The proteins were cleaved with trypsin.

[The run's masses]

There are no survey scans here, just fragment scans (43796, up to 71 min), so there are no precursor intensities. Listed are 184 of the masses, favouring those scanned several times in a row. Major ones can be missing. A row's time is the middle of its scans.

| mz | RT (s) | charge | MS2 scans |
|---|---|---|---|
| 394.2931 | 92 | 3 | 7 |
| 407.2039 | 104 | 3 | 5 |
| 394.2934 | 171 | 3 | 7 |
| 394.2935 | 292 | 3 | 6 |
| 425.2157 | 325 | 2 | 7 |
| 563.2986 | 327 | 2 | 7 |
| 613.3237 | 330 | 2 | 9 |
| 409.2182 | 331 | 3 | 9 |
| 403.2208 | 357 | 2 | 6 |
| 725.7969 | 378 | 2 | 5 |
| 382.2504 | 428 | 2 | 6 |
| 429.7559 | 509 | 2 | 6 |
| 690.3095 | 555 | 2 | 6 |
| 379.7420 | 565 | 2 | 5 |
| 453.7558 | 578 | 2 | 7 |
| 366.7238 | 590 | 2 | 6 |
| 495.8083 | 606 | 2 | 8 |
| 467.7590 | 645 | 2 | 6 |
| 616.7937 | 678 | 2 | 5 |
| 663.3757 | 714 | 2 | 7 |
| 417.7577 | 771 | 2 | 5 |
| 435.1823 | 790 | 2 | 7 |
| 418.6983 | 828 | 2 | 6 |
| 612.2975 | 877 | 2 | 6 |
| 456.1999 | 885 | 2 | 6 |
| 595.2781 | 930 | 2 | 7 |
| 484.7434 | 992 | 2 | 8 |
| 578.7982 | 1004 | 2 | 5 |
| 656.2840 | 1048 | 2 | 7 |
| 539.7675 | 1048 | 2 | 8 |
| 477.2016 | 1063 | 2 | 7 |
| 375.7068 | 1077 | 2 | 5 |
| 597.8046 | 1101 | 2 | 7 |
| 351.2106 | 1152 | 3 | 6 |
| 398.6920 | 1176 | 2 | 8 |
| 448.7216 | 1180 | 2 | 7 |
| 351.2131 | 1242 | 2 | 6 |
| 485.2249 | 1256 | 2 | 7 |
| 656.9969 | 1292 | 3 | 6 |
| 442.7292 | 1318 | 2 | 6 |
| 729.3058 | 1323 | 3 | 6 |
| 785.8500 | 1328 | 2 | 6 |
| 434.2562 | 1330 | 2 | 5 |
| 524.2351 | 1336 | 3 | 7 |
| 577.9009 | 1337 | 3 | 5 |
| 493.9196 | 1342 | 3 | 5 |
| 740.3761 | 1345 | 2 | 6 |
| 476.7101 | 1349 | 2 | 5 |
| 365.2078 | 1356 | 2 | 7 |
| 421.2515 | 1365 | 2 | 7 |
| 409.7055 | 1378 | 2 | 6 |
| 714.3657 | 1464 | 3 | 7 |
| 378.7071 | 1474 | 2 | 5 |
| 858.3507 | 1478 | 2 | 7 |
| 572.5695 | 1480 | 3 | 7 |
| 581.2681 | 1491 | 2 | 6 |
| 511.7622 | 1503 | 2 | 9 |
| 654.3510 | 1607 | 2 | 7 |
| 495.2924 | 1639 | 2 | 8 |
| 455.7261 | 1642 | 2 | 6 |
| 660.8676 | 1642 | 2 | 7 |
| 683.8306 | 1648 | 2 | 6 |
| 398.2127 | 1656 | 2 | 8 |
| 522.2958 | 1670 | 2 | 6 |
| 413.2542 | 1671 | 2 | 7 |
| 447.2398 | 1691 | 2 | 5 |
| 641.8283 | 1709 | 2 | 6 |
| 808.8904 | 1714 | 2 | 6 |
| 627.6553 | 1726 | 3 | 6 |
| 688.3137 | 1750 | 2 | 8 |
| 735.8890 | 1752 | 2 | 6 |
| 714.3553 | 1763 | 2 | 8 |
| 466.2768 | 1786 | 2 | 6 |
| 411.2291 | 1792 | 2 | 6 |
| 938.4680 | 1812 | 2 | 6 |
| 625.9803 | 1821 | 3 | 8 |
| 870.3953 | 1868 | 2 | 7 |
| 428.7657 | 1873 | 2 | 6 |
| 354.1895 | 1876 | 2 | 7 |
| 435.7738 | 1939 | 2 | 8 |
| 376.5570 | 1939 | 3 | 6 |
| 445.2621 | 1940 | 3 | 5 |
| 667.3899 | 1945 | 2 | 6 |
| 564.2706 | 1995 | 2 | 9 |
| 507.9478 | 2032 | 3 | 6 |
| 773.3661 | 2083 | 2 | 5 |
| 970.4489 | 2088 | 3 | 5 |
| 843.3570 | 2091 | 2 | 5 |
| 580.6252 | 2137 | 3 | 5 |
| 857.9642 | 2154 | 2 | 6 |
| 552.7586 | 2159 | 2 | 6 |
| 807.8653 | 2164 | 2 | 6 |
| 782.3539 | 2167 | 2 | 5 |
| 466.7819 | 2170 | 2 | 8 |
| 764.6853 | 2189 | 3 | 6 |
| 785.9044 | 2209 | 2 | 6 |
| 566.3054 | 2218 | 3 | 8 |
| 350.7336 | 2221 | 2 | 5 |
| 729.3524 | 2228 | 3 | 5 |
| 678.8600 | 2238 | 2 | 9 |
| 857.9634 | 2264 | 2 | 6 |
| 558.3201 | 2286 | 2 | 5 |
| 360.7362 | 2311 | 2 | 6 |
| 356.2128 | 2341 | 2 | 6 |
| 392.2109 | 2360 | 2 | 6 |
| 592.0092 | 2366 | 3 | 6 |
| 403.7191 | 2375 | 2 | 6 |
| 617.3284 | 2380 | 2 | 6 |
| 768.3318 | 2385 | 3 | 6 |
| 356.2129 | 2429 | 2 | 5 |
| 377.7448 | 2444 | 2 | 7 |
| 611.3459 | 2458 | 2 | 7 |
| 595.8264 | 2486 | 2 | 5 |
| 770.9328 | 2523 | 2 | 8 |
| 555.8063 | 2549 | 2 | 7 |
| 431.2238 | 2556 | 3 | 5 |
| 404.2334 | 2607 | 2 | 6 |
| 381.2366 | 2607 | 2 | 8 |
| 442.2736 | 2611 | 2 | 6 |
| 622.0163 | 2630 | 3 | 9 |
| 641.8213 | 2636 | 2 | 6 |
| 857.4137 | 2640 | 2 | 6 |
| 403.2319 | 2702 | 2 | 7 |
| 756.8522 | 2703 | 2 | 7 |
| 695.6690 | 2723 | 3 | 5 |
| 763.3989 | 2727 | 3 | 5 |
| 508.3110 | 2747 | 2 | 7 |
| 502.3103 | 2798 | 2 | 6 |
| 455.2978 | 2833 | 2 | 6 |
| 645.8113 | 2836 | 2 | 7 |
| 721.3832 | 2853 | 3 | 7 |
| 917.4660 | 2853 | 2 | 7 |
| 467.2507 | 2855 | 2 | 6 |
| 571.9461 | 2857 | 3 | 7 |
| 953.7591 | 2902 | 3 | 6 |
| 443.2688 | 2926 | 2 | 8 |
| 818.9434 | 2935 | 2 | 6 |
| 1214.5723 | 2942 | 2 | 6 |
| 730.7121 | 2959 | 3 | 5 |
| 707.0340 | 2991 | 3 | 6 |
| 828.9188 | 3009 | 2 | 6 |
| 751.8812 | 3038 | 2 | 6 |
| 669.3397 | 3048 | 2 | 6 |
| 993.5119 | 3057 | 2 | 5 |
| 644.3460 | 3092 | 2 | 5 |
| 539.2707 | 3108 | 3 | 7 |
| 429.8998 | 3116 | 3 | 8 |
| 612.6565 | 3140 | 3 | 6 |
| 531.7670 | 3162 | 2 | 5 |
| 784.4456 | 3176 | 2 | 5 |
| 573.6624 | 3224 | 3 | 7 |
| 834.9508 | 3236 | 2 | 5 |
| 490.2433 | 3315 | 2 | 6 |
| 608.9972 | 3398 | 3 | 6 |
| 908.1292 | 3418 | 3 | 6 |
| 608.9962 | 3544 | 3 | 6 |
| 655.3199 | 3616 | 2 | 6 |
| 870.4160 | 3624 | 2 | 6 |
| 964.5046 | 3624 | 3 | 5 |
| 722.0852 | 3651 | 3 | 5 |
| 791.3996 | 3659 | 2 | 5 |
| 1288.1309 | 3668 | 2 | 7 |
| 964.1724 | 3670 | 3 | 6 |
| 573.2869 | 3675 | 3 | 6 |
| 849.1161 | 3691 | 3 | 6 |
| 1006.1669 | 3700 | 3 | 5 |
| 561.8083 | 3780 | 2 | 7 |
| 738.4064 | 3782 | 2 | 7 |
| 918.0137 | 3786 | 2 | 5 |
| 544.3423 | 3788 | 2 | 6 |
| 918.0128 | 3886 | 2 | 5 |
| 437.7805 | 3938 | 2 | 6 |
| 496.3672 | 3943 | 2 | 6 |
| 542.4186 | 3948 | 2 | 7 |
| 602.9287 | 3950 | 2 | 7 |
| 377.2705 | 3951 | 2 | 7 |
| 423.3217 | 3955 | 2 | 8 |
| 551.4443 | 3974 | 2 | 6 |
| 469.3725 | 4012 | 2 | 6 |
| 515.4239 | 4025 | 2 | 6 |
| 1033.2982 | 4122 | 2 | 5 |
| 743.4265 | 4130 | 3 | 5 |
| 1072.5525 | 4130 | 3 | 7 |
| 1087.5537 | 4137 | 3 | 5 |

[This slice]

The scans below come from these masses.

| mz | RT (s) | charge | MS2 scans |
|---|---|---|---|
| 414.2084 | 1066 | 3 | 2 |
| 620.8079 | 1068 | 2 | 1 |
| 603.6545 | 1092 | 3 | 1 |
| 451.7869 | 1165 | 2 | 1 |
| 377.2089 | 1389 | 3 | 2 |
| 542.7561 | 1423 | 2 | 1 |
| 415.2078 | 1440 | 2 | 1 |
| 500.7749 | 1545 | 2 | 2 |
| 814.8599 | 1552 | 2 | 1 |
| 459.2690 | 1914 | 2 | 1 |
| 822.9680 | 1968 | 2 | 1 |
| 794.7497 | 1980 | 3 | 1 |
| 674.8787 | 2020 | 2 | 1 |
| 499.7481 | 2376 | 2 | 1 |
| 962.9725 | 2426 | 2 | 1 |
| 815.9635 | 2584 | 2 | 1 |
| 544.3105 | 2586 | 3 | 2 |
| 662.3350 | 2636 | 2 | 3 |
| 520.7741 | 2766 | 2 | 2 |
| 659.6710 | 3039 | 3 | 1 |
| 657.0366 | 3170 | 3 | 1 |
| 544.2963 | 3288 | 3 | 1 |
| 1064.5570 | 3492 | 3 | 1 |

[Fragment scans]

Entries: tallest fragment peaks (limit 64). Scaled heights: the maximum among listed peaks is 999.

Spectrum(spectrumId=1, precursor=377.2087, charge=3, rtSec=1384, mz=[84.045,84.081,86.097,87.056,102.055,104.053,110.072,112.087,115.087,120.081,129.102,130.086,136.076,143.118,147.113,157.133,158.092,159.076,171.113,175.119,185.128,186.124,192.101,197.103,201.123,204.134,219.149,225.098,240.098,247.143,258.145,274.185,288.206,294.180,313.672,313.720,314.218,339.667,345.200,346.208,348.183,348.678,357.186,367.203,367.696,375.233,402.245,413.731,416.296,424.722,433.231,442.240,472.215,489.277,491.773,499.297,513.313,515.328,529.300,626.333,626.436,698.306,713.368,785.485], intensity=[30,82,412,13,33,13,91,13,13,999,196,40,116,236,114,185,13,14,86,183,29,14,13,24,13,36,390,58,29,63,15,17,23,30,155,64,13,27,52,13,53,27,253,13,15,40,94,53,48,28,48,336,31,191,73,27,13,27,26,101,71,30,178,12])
Best hit: FVGLSHNTVR - 99%
Interpreted peaks: 86.10 (immonium L/I), 87.06 (immonium N), 110.07 (immonium H), 112.09 (immonium R-NH3), 120.08 (immonium F), 143.12 (int GL-CO), 158.09 (y1-NH3), 171.11 (int GL), 175.12 (y1), 197.10 (int SH-CO), 201.12 (int LS), 219.15 (a2), 225.10 (int SH), 247.14 (b2), 258.15 (int GLS), 274.19 (y2), 313.67 (y5 2+), 348.18 (y6-H2O 2+), 348.68 (y6-NH3 2+), 357.19 (y6 2+), 375.23 (y3), 413.73 (y7 2+), 433.23 (y8-H2O 2+), 442.24 (y8 2+), 489.28 (y4), 491.77 (y9 2+), 626.33 (y5), 713.37 (y6)

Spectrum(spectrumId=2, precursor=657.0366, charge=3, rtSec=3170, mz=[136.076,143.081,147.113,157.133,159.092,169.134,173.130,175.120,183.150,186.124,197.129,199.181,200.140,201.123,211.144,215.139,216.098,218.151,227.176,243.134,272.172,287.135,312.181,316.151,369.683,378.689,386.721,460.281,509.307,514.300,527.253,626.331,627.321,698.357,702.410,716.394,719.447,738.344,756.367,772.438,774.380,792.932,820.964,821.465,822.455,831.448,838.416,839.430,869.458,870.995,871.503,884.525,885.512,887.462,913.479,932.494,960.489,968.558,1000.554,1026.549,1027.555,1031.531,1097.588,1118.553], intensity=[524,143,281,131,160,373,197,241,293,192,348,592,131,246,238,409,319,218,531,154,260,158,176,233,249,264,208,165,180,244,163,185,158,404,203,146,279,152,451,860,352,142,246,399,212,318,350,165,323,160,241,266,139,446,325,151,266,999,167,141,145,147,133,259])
Best hit: HFSISTTLIPVPWDKVK with an M+1 precursor - 90%
Interpreted peaks: 147.11 (y1), 159.09 (immonium W), 243.13 (b4 2+), 378.69 (b7-H2O 2+), 386.72 (y6 2+), 626.33 (int PWDKV), 756.37 (b7-H2O), 772.44 (y6), 774.38 (b7), 869.46 (b8-H2O), 871.50 (y7), 887.46 (b8), 968.56 (y8), 1000.55 (b9), 1097.59 (b10)

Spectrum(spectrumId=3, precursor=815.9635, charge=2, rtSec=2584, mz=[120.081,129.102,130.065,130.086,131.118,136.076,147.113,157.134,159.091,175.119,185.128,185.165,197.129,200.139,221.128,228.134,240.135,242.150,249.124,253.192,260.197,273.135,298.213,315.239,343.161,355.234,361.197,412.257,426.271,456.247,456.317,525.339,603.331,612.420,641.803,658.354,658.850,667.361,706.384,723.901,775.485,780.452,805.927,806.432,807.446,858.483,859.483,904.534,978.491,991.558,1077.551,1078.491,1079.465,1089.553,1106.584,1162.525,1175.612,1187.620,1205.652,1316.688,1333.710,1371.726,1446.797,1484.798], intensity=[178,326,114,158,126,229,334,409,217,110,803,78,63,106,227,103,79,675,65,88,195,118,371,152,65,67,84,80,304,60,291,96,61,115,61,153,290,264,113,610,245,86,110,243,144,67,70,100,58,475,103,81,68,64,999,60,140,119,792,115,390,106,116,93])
Best hit: ALLQVDSEYRPVLK - 99%
Interpreted peaks: 129.10 (y1-H2O), 130.09 (y1-NH3), 136.08 (immonium Y), 147.11 (y1), 157.13 (a2), 185.13 (b2), 197.13 (int PV), 200.14 (int QV-CO), 228.13 (int QV), 242.15 (int LQ), 260.20 (y2), 298.21 (b3), 343.16 (int QVD), 355.23 (int LLQ), 426.27 (b4), 456.25 (int LQVD), 456.32 (y4), 525.34 (b5), 603.33 (y10 2+), 612.42 (y5), 658.35 (y11-H2O 2+), 658.85 (y11-NH3 2+), 667.36 (y11 2+), 723.90 (y12 2+), 775.49 (y6), 807.45 (parent-NH3 2+), 904.53 (y7), 991.56 (y8), 1089.55 (y9-NH3), 1106.58 (y9), 1175.61 (b10), 1205.65 (y10), 1316.69 (y11-NH3), 1333.71 (y11), 1371.73 (b12), 1446.80 (y12), 1484.80 (b13)

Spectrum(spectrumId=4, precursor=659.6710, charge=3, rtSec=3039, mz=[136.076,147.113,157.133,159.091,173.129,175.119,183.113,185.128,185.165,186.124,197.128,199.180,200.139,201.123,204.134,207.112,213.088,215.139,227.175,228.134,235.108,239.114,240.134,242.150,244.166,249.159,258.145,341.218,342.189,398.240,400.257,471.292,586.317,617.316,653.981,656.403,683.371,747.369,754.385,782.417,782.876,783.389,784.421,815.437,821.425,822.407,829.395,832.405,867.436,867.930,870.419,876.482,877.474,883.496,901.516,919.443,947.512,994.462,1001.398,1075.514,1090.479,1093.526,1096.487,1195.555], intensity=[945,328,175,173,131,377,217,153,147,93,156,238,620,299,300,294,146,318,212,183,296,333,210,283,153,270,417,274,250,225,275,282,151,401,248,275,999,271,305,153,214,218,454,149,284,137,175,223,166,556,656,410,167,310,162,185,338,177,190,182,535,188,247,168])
Best hit: ELFDRGEFVVSAEVGPPK with an M+1 precursor - 90%
Interpreted peaks: 147.11 (y1), 215.14 (a2), 244.17 (y2), 249.16 (y5 2+), 341.22 (y3), 398.24 (y4), 784.42 (y8), 883.50 (y9), 994.46 (b8), 1075.51 (b9-H2O), 1093.53 (b9)

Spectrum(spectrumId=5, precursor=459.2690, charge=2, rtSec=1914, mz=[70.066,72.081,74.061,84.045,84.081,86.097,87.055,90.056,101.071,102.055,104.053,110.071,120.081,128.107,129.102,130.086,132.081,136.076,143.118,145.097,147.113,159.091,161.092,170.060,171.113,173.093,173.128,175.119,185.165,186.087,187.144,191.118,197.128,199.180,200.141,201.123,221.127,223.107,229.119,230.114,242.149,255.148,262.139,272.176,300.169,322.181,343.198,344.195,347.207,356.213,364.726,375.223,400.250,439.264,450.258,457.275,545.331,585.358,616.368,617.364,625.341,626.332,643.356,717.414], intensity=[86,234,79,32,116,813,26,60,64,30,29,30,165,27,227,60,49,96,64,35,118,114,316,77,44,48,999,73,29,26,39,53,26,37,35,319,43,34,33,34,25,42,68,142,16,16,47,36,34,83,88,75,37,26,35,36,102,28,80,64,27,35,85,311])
Best hit: TVTAGLLDK - 99%
Interpreted peaks: 72.08 (immonium V), 74.06 (a1), 84.08 (immonium K-NH3), 86.10 (immonium L/I), 129.10 (y1-H2O), 130.09 (y1-NH3), 143.12 (int GL-CO), 145.10 (int TA-CO), 147.11 (y1), 171.11 (int GL), 173.09 (int TA), 173.13 (a2), 201.12 (b2), 229.12 (int LD), 230.11 (int TAG), 242.15 (int AGL), 262.14 (y2), 343.20 (int TAGL), 375.22 (y3), 545.33 (y5), 616.37 (y6), 717.41 (y7)

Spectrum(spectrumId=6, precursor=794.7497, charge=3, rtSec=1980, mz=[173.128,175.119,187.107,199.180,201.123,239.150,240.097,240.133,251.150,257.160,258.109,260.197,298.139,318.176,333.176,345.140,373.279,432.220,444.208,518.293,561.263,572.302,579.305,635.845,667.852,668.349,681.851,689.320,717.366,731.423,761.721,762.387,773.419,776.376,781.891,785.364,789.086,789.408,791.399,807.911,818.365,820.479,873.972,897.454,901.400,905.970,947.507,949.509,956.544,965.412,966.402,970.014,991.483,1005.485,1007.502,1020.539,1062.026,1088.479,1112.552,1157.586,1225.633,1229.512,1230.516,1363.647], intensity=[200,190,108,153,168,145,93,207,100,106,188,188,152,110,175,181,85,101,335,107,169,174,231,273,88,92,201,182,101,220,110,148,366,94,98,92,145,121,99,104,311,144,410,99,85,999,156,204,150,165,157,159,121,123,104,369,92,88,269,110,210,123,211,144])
Best hit: VSEQKPVTAGDLHAEGAM[Oxidation]TALLK - 99%
Interpreted peaks: 173.13 (int VT-CO), 187.11 (b2), 201.12 (int VT), 240.10 (int EQ-H2O), 251.15 (int LH), 257.16 (int QK), 258.11 (int EQ), 260.20 (y2), 298.14 (b3-H2O), 345.14 (int SEQ), 373.28 (y3), 444.21 (b4), 572.30 (b5), 579.31 (y11 2+), 635.85 (y12 2+), 681.85 (b13 2+), 717.37 (b14 2+), 761.72 (y22 3+), 773.42 (parent-CH4SO 3+), 781.89 (b15 2+), 807.91 (y16 2+), 873.97 (y18-CH4SO 2+), 897.45 (y18-NH3 2+), 905.97 (y18 2+), 949.51 (y9), 956.54 (y10-CH4SO), 970.01 (y19 2+), 1005.49 (b20 2+), 1020.54 (y10), 1062.03 (b21 2+), 1112.55 (b11), 1157.59 (y11), 1225.63 (b12)

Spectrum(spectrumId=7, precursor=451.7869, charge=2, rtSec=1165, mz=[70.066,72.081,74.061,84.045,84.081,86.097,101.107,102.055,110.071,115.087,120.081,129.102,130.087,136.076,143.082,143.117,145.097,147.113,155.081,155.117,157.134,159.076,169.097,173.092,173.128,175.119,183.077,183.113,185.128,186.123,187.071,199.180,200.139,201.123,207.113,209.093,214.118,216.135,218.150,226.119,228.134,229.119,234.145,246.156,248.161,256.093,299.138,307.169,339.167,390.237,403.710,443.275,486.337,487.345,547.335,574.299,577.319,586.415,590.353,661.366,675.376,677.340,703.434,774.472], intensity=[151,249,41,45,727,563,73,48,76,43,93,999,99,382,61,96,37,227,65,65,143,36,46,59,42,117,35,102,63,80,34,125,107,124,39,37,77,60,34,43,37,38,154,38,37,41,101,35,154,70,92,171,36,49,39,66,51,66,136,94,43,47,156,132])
Best hit: KAISLGVSK - 99%
Interpreted peaks: 72.08 (immonium V), 84.08 (immonium K-NH3), 86.10 (immonium L/I), 101.11 (a1), 129.10 (y1-H2O), 130.09 (y1-NH3), 147.11 (y1), 183.11 (b2-NH3), 200.14 (b2), 216.14 (y2-H2O), 234.15 (y2), 390.24 (y4), 443.28 (parent-NH3 2+), 590.35 (y6), 703.43 (y7), 774.47 (y8)

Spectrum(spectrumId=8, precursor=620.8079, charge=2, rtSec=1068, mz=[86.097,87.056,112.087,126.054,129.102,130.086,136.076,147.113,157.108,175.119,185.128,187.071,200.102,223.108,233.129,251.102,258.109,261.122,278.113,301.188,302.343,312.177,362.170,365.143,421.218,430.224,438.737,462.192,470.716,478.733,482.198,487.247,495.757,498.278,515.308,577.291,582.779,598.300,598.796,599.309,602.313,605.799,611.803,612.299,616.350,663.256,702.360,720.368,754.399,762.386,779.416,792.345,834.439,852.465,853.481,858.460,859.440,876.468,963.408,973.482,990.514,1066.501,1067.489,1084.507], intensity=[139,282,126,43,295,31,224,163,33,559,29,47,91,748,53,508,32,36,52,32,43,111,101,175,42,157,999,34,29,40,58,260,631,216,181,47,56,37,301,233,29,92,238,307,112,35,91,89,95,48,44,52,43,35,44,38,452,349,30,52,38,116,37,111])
Best hit: SYNPYTPSRR - 99%
Interpreted peaks: 87.06 (immonium N), 112.09 (immonium R-NH3), 136.08 (immonium Y), 157.11 (y1-H2O), 175.12 (y1), 223.11 (a2), 233.13 (int PY-CO), 251.10 (b2), 261.12 (int PY), 278.11 (int YN), 362.17 (int PYT), 365.14 (b3), 430.22 (y7-NH3 2+), 438.74 (y7 2+), 462.19 (b4), 487.25 (y8-NH3 2+), 495.76 (y8 2+), 498.28 (y4-NH3), 515.31 (y4), 577.29 (y9 2+), 611.80 (parent-H2O 2+), 612.30 (parent-NH3 2+), 616.35 (y5), 702.36 (int PYTPSR), 762.39 (y6-NH3), 779.42 (y6), 858.46 (y7-H2O), 859.44 (y7-NH3), 876.47 (y7), 973.48 (y8-NH3), 990.51 (y8), 1066.50 (b9)

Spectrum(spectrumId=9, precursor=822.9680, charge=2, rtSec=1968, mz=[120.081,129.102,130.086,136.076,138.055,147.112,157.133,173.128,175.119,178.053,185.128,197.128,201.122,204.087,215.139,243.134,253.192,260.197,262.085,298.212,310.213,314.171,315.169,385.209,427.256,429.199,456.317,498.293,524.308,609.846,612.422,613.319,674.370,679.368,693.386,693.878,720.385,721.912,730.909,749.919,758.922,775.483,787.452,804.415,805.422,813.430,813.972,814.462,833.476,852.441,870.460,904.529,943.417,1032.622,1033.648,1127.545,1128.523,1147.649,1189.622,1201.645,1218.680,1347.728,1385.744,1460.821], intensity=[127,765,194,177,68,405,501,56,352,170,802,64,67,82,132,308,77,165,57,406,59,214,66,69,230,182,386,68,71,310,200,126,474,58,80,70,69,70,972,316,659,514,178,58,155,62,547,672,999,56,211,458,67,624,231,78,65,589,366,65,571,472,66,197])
Best hit: no confident match

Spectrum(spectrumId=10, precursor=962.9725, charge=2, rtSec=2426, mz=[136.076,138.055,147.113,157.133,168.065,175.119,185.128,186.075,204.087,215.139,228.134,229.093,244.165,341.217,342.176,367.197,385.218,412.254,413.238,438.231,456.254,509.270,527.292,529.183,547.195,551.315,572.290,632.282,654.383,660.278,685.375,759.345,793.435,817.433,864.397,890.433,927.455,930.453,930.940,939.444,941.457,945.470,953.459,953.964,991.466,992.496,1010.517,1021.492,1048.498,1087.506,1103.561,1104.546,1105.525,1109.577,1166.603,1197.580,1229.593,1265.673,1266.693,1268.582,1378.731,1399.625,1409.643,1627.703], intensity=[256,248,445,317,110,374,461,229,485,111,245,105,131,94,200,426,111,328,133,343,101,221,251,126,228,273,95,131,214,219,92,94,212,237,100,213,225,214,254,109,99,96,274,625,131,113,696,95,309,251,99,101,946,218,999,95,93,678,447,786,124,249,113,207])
Best hit: ASGSDEIVGVGFDKSDTLK - 90%
Interpreted peaks: 147.11 (y1), 529.18 (b6-H2O), 547.20 (b6), 632.28 (a7), 660.28 (b7), 759.35 (b8), 927.46 (y18 2+), 953.96 (parent-H2O 2+), 992.50 (y9-H2O), 1010.52 (y9), 1109.58 (y10), 1166.60 (y11), 1265.67 (y12), 1378.73 (y13)

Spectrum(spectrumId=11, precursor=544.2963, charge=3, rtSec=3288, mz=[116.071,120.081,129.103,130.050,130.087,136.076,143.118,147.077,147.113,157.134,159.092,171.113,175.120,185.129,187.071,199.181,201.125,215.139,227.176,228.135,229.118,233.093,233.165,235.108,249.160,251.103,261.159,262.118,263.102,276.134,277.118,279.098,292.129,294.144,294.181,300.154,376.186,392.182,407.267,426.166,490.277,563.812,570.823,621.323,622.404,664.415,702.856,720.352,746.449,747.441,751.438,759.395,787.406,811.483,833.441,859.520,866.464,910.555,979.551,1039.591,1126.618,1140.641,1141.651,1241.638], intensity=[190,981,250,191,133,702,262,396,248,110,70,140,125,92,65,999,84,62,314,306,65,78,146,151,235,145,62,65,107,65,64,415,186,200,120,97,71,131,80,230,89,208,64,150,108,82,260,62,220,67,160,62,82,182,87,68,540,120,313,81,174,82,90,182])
Best hit: ILYDFLDQ[Deamidated]SKLFK - 99%
Interpreted peaks: 120.08 (immonium F), 129.10 (y1-H2O), 130.09 (y1-NH3), 136.08 (immonium Y), 147.11 (y1), 199.18 (a2), 201.13 (int LD-CO), 227.18 (b2), 229.12 (int LD), 233.17 (int FL-CO), 235.11 (int DF-CO), 251.10 (int YD-CO), 261.16 (int FL), 263.10 (int DF), 279.10 (int YD), 294.18 (y2), 376.19 (int DFL), 392.18 (int LYD), 407.27 (y3), 426.17 (int YDF), 490.28 (y8 2+), 563.81 (y9 2+), 621.32 (y10 2+), 702.86 (y11 2+), 751.44 (y6), 759.40 (y12 2+), 866.46 (y7), 979.55 (y8), 1126.62 (y9), 1241.64 (y10)

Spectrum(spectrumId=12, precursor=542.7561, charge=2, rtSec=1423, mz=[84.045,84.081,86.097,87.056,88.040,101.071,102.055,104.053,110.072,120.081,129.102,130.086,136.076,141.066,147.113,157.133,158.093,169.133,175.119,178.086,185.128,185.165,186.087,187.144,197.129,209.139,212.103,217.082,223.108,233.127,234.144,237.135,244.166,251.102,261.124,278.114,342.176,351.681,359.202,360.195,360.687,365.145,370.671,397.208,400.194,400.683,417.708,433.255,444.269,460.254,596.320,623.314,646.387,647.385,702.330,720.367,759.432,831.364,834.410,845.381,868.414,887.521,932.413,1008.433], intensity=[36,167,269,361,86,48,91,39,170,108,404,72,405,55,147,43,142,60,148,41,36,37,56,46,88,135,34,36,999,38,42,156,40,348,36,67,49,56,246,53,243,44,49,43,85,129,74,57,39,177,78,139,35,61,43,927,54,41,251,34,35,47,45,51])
Compared with scan 8, this peptide measures about 156.10 Da lighter. Shared peaks include that scan's b2, b3 and y1. Moved by the same mass, divided by the ion's charge: that scan's y4 to 359.20 (y3 here), y5 to 460.25 (y4 here), y6 to 623.31 (y5 here), y7 to 720.37 (y6 here), y7 2+ to 360.69 (y6 2+ here).
Best hit: SYNPYTPSR - 99%
Interpreted peaks: 87.06 (immonium N), 136.08 (immonium Y), 158.09 (y1-NH3), 175.12 (y1), 212.10 (int NP), 223.11 (a2), 233.13 (int PY-CO), 251.10 (b2), 261.12 (int PY), 278.11 (int YN), 342.18 (y3-NH3), 351.68 (y6-H2O 2+), 359.20 (y3), 360.69 (y6 2+), 365.15 (b3), 417.71 (y7 2+), 460.25 (y4), 623.31 (y5), 720.37 (y6), 834.41 (y7)
Probably mixed in: HVPVYVTEDM[Oxidation]VGHK [z=3] - 147.11 (y1), 237.14 (b2), 433.26 (b4), 596.32 (b5), 831.36 (y7), 932.41 (y8)

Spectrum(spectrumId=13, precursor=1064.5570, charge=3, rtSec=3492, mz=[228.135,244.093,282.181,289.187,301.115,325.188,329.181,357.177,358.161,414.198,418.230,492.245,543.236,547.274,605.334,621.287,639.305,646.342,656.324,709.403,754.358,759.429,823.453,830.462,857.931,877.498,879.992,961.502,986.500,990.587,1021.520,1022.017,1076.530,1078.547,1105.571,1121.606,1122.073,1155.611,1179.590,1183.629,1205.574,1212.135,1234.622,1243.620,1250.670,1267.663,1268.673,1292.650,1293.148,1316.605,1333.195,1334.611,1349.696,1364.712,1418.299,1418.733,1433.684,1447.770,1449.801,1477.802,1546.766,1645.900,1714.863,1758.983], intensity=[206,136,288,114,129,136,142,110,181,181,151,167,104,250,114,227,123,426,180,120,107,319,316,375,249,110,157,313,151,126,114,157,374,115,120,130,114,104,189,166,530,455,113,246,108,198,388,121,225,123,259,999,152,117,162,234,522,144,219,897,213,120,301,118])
Best hit: SGALYLVQDSIAGLSDYLSGAN[Deamidated]KDFSNVGVK with an M+2 precursor - 30%; SGALYLVQDSIAGLSDYLSGANKDFSN[Deamidated]VGVK with an M+2 precursor - 25%
Interpreted peaks (first sequence): 329.18 (b4), 492.25 (b5), 605.33 (b6), 857.93 (y16 2+), 986.50 (y19 2+), 1022.02 (y20 2+), 1078.55 (y21 2+), 1122.07 (y22 2+), 1179.59 (y11), 1234.62 (y24-H2O 2+), 1243.62 (y24 2+), 1293.15 (y25 2+), 1349.70 (y26 2+), 1418.73 (y14-H2O), 1714.86 (y16)

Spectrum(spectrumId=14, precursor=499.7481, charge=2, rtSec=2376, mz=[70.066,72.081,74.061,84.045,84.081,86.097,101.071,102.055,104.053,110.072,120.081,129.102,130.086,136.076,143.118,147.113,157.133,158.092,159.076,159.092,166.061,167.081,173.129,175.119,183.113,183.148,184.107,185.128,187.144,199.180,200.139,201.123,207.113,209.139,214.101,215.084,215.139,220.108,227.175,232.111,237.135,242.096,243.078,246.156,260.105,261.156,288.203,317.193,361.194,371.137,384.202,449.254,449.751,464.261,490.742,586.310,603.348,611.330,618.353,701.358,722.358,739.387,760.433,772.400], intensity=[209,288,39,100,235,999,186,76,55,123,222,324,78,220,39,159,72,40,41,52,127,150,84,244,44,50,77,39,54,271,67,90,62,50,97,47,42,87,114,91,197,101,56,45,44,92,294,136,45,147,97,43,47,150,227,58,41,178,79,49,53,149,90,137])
Best hit: QMQFFAAR - 99%
Interpreted peaks: 84.05 (immonium Q-NH3), 101.07 (a1), 104.05 (immonium M), 120.08 (immonium F), 158.09 (y1-NH3), 175.12 (y1), 232.11 (a2), 242.10 (b2-H2O), 243.08 (b2-NH3), 246.16 (y2), 260.11 (b2), 317.19 (y3), 371.14 (b3-NH3), 464.26 (y4), 490.74 (parent-H2O 2+), 611.33 (y5), 722.36 (y6-NH3), 739.39 (y6)

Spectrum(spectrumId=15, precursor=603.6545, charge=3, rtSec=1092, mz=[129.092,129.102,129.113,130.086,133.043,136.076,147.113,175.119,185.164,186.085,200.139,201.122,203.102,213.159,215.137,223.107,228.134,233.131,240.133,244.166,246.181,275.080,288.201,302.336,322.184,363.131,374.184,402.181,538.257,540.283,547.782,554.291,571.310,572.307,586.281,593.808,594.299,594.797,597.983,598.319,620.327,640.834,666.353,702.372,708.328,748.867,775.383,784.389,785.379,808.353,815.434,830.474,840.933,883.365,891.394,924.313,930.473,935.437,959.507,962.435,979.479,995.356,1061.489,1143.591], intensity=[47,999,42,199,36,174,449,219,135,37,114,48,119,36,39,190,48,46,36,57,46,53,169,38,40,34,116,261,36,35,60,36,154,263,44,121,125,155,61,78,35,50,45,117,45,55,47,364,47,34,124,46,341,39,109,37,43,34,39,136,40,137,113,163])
Best hit: KLASEHPSEKVGEEIR - 99%
Interpreted peaks: 129.11 (immonium R), 175.12 (y1), 288.20 (y2), 554.29 (b10 2+), 572.31 (y10 2+), 586.28 (y5-NH3), 597.98 (parent-NH3 3+), 598.32 (int PSEKVG), 640.83 (y11 2+), 666.35 (b6), 702.37 (y6), 748.87 (y13 2+), 775.38 (y14-H2O 2+), 784.39 (y14 2+), 830.47 (y7), 840.93 (y15 2+), 959.51 (y8), 979.48 (b9), 1143.59 (y10)

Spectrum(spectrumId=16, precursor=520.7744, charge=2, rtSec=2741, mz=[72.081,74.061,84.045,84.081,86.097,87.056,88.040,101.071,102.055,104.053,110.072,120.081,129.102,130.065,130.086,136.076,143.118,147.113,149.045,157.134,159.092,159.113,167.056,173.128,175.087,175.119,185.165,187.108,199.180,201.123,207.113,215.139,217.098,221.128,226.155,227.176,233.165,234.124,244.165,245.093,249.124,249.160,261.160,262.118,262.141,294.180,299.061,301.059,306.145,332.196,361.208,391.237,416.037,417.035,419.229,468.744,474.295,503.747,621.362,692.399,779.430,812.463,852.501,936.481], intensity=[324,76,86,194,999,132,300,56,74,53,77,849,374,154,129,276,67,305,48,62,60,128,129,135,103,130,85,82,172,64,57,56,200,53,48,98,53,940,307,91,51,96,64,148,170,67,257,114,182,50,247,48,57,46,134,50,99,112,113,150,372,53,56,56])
Best hit: NFSAFIVDK - 99%
Interpreted peaks: 72.08 (immonium V), 84.08 (immonium K-NH3), 86.10 (immonium L/I), 87.06 (a1), 88.04 (immonium D), 120.08 (immonium F), 129.10 (y1-H2O), 130.09 (y1-NH3), 147.11 (y1), 233.17 (int FI-CO), 234.12 (a2), 245.09 (b2-NH3), 261.16 (int FI), 262.12 (b2), 262.14 (y2), 306.15 (int FSA), 332.20 (int AFI), 361.21 (y3), 419.23 (int SAFI), 474.30 (y4), 621.36 (y5), 692.40 (y6), 779.43 (y7)

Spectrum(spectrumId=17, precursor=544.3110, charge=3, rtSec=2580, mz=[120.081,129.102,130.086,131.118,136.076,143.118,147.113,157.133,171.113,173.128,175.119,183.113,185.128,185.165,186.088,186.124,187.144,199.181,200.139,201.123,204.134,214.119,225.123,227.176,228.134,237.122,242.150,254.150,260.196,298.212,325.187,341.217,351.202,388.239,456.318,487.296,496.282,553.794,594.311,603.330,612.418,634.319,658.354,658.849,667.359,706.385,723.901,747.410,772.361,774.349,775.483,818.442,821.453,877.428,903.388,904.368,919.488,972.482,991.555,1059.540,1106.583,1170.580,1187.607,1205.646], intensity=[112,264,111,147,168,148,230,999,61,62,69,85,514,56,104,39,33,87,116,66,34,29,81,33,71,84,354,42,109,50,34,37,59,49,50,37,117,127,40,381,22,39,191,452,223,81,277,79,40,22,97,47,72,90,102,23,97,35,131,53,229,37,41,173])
The same neutral mass as scan 3, in a different charge state and at about the same time. The peaks in common include that scan's y5, y6, y8, y9, y10, y10 2+, y11 2+ and y12 2+.
Best hit: ALLQVDSEYRPVLK - 99%
Interpreted peaks: 129.10 (y1-H2O), 130.09 (y1-NH3), 136.08 (immonium Y), 147.11 (y1), 157.13 (a2), 185.13 (b2), 199.18 (int LL-CO), 200.14 (int QV-CO), 227.18 (int LL), 228.13 (int QV), 242.15 (int LQ), 260.20 (y2), 298.21 (b3), 341.22 (int LQV), 456.32 (y4), 496.28 (y8 2+), 553.79 (y9 2+), 603.33 (y10 2+), 612.42 (y5), 658.35 (y11-H2O 2+), 658.85 (y11-NH3 2+), 667.36 (y11 2+), 723.90 (y12 2+), 775.48 (y6), 991.56 (y8), 1106.58 (y9), 1205.65 (y10)
Probably mixed in: GITAIQMDIK [z=2] - 171.11 (b2), 634.32 (y5), 747.41 (y6), 818.44 (y7), 919.49 (y8)

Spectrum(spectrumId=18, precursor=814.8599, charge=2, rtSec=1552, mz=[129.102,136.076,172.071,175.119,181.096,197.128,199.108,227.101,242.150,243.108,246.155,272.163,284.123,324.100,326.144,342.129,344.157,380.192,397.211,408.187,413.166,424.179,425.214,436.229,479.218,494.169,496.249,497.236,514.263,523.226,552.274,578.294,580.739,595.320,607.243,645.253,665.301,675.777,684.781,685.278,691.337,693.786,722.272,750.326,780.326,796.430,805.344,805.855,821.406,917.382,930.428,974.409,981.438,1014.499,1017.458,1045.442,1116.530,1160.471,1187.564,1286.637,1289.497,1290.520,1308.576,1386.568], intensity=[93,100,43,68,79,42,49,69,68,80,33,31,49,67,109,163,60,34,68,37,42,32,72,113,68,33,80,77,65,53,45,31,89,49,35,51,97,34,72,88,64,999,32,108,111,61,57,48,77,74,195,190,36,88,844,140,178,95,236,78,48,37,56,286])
Best hit: GALPEDAGHDNDNFR with an M+1 precursor - 99%
Interpreted peaks: 175.12 (y1), 199.11 (int PE-CO), 227.10 (int PE), 242.15 (b3), 342.13 (int PED), 413.17 (int PEDA), 436.23 (y3), 523.23 (y9 2+), 580.74 (y10 2+), 607.24 (int PEDAGH), 645.25 (y11 2+), 665.30 (y5), 684.78 (y12-H2O 2+), 685.28 (y12-NH3 2+), 693.79 (y12 2+), 750.33 (y13 2+), 780.33 (y6), 805.34 (parent-H2O 2+), 917.38 (y7), 974.41 (y8), 1045.44 (y9), 1160.47 (y10), 1386.57 (y12)

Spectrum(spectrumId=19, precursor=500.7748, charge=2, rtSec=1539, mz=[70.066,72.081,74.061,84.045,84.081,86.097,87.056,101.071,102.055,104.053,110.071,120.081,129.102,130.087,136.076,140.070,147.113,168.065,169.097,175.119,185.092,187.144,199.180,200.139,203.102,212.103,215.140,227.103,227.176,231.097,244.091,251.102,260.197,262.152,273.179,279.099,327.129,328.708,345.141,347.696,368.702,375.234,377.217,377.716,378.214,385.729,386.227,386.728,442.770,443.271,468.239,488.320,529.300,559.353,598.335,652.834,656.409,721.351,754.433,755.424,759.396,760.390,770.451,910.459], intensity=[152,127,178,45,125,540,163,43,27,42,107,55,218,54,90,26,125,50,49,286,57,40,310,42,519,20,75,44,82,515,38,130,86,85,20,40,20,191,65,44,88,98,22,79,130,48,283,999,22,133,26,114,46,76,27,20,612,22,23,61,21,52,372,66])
Best hit: TENPALISR - 99%
Interpreted peaks: 70.07 (immonium P), 74.06 (a1), 84.05 (immonium E-H2O), 86.10 (immonium L/I), 87.06 (immonium N), 102.06 (immonium E), 169.10 (int PA), 175.12 (y1), 199.18 (int LI-CO), 203.10 (a2), 212.10 (int NP), 227.18 (int LI), 231.10 (b2), 244.09 (int EN), 262.15 (y2), 327.13 (b3-H2O), 328.71 (y6 2+), 345.14 (b3), 375.23 (y3), 377.22 (y7-NH3 2+), 385.73 (y7 2+), 488.32 (y4), 559.35 (y5), 656.41 (y6), 770.45 (y7)

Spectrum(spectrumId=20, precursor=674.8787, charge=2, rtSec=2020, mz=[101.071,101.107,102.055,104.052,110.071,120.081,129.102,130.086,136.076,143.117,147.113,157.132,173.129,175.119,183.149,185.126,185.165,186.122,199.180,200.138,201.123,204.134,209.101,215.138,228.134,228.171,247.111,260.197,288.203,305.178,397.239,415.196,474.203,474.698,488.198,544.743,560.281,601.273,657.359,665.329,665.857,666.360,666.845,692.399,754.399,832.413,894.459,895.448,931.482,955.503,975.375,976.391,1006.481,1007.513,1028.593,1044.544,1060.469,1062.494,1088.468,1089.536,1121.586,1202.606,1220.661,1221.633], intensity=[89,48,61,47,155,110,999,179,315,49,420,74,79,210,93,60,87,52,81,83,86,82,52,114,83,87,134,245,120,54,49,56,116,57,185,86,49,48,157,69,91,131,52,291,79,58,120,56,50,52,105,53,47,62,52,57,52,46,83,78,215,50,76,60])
Best hit: KVNISDPYTALK - 99%
Interpreted peaks: 101.11 (a1), 129.10 (y1-H2O), 130.09 (y1-NH3), 136.08 (immonium Y), 147.11 (y1), 228.17 (b2), 260.20 (y2), 657.36 (b6), 666.36 (parent-NH3 2+), 692.40 (y6), 894.46 (y8), 1121.59 (y10), 1220.66 (y11)

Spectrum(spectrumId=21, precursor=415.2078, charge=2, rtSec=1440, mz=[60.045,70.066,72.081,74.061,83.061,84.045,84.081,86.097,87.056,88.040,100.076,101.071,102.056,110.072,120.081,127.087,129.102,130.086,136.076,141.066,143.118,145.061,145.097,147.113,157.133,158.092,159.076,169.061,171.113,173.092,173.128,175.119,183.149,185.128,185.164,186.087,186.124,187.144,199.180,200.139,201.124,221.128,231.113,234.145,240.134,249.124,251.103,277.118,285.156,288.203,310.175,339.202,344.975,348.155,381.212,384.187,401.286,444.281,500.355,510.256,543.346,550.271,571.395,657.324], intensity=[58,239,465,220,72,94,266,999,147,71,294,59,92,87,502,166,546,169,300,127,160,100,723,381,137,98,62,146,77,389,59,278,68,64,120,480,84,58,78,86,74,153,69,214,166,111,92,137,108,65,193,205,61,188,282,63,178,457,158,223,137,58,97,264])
Best hit: ATFEAYK - 85%
Interpreted peaks: 74.06 (immonium T), 84.05 (immonium E-H2O), 84.08 (immonium K-NH3), 102.06 (immonium E), 120.08 (immonium F), 129.10 (y1-H2O), 130.09 (y1-NH3), 136.08 (immonium Y), 145.10 (a2), 147.11 (y1), 173.09 (b2), 310.18 (y2), 348.16 (int FEA), 381.21 (y3), 510.26 (y4), 657.32 (y5)

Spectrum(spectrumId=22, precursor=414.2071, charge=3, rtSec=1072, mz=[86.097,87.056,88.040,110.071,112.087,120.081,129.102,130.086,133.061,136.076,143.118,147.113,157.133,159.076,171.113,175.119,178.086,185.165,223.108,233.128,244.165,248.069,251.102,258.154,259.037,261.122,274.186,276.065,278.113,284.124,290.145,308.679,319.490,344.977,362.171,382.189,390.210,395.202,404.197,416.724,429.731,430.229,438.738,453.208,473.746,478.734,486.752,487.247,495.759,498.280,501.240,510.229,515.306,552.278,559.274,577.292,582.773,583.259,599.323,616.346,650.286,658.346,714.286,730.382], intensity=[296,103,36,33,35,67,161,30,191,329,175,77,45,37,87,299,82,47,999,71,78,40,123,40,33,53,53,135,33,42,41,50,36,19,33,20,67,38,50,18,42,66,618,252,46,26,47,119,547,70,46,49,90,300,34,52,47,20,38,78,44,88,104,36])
Same neutral mass as scan 8, in a different charge state and at about the same time. Recurring here: that scan's b2, y1, y4, y5, y7 2+, y8 2+ and y9 2+.
Best hit: SYNPYTPSRR - 99%
Interpreted peaks: 87.06 (immonium N), 112.09 (immonium R-NH3), 136.08 (immonium Y), 175.12 (y1), 223.11 (a2), 233.13 (int PY-CO), 251.10 (b2), 258.15 (y4 2+), 261.12 (int PY), 278.11 (int YN), 308.68 (y5 2+), 362.17 (int PYT), 390.21 (y6 2+), 429.73 (y7-H2O 2+), 430.23 (y7-NH3 2+), 438.74 (y7 2+), 486.75 (y8-H2O 2+), 487.25 (y8-NH3 2+), 495.76 (y8 2+), 498.28 (y4-NH3), 515.31 (y4), 577.29 (y9 2+), 599.32 (y5-NH3), 616.35 (y5)

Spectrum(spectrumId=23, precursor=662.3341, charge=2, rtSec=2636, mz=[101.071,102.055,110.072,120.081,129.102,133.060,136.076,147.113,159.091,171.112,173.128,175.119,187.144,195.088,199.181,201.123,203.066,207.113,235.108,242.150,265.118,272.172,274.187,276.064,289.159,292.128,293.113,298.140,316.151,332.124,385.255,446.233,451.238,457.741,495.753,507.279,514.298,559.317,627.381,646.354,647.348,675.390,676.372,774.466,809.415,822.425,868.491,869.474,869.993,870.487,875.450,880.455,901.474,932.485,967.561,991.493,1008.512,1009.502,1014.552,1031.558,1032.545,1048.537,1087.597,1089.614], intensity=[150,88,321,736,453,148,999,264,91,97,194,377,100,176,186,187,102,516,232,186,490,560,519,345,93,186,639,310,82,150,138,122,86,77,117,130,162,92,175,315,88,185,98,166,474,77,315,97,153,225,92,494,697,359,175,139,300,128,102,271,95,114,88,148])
Best hit: DSIQAYSLGDVR - 99%
Interpreted peaks: 101.07 (immonium Q), 136.08 (immonium Y), 175.12 (y1), 203.07 (b2), 274.19 (y2), 298.14 (b3-H2O), 316.15 (b3), 446.23 (y4), 495.75 (y9-H2O 2+), 559.32 (y5), 646.35 (y6), 809.42 (y7), 880.46 (y8), 991.49 (y9-NH3), 1008.51 (y9)

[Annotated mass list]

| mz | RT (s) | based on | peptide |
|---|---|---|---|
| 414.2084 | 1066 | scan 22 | SYNPYTPSRR |
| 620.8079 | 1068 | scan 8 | SYNPYTPSRR |
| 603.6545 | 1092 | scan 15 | KLASEHPSEKVGEEIR |
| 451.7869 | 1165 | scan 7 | KAISLGVSK |
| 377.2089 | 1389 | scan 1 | FVGLSHNTVR |
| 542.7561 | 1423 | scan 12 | SYNPYTPSR |
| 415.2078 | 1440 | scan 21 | ATFEAYK |
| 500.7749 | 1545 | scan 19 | TENPALISR |
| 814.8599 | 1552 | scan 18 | GALPEDAGHDNDNFR with an M+1 precursor |
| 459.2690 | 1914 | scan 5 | TVTAGLLDK |
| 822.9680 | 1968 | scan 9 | unlabelled |
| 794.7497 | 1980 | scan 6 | VSEQKPVTAGDLHAEGAM[Oxidation]TALLK |
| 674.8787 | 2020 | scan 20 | KVNISDPYTALK |
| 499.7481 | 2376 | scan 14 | QMQFFAAR |
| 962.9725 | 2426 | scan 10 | ASGSDEIVGVGFDKSDTLK |
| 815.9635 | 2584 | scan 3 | ALLQVDSEYRPVLK |
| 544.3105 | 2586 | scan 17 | ALLQVDSEYRPVLK |
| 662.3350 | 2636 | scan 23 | DSIQAYSLGDVR |
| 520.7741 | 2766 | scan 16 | NFSAFIVDK |
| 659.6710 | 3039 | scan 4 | ELFDRGEFVVSAEVGPPK with an M+1 precursor |
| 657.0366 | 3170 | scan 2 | HFSISTTLIPVPWDKVK with an M+1 precursor |
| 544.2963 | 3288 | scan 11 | ILYDFLDQ[Deamidated]SKLFK |
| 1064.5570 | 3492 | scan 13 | SGALYLVQDSIAGLSDYLSGAN[Deamidated]KDFSNVGVK with an M+2 precursor (only a guess) |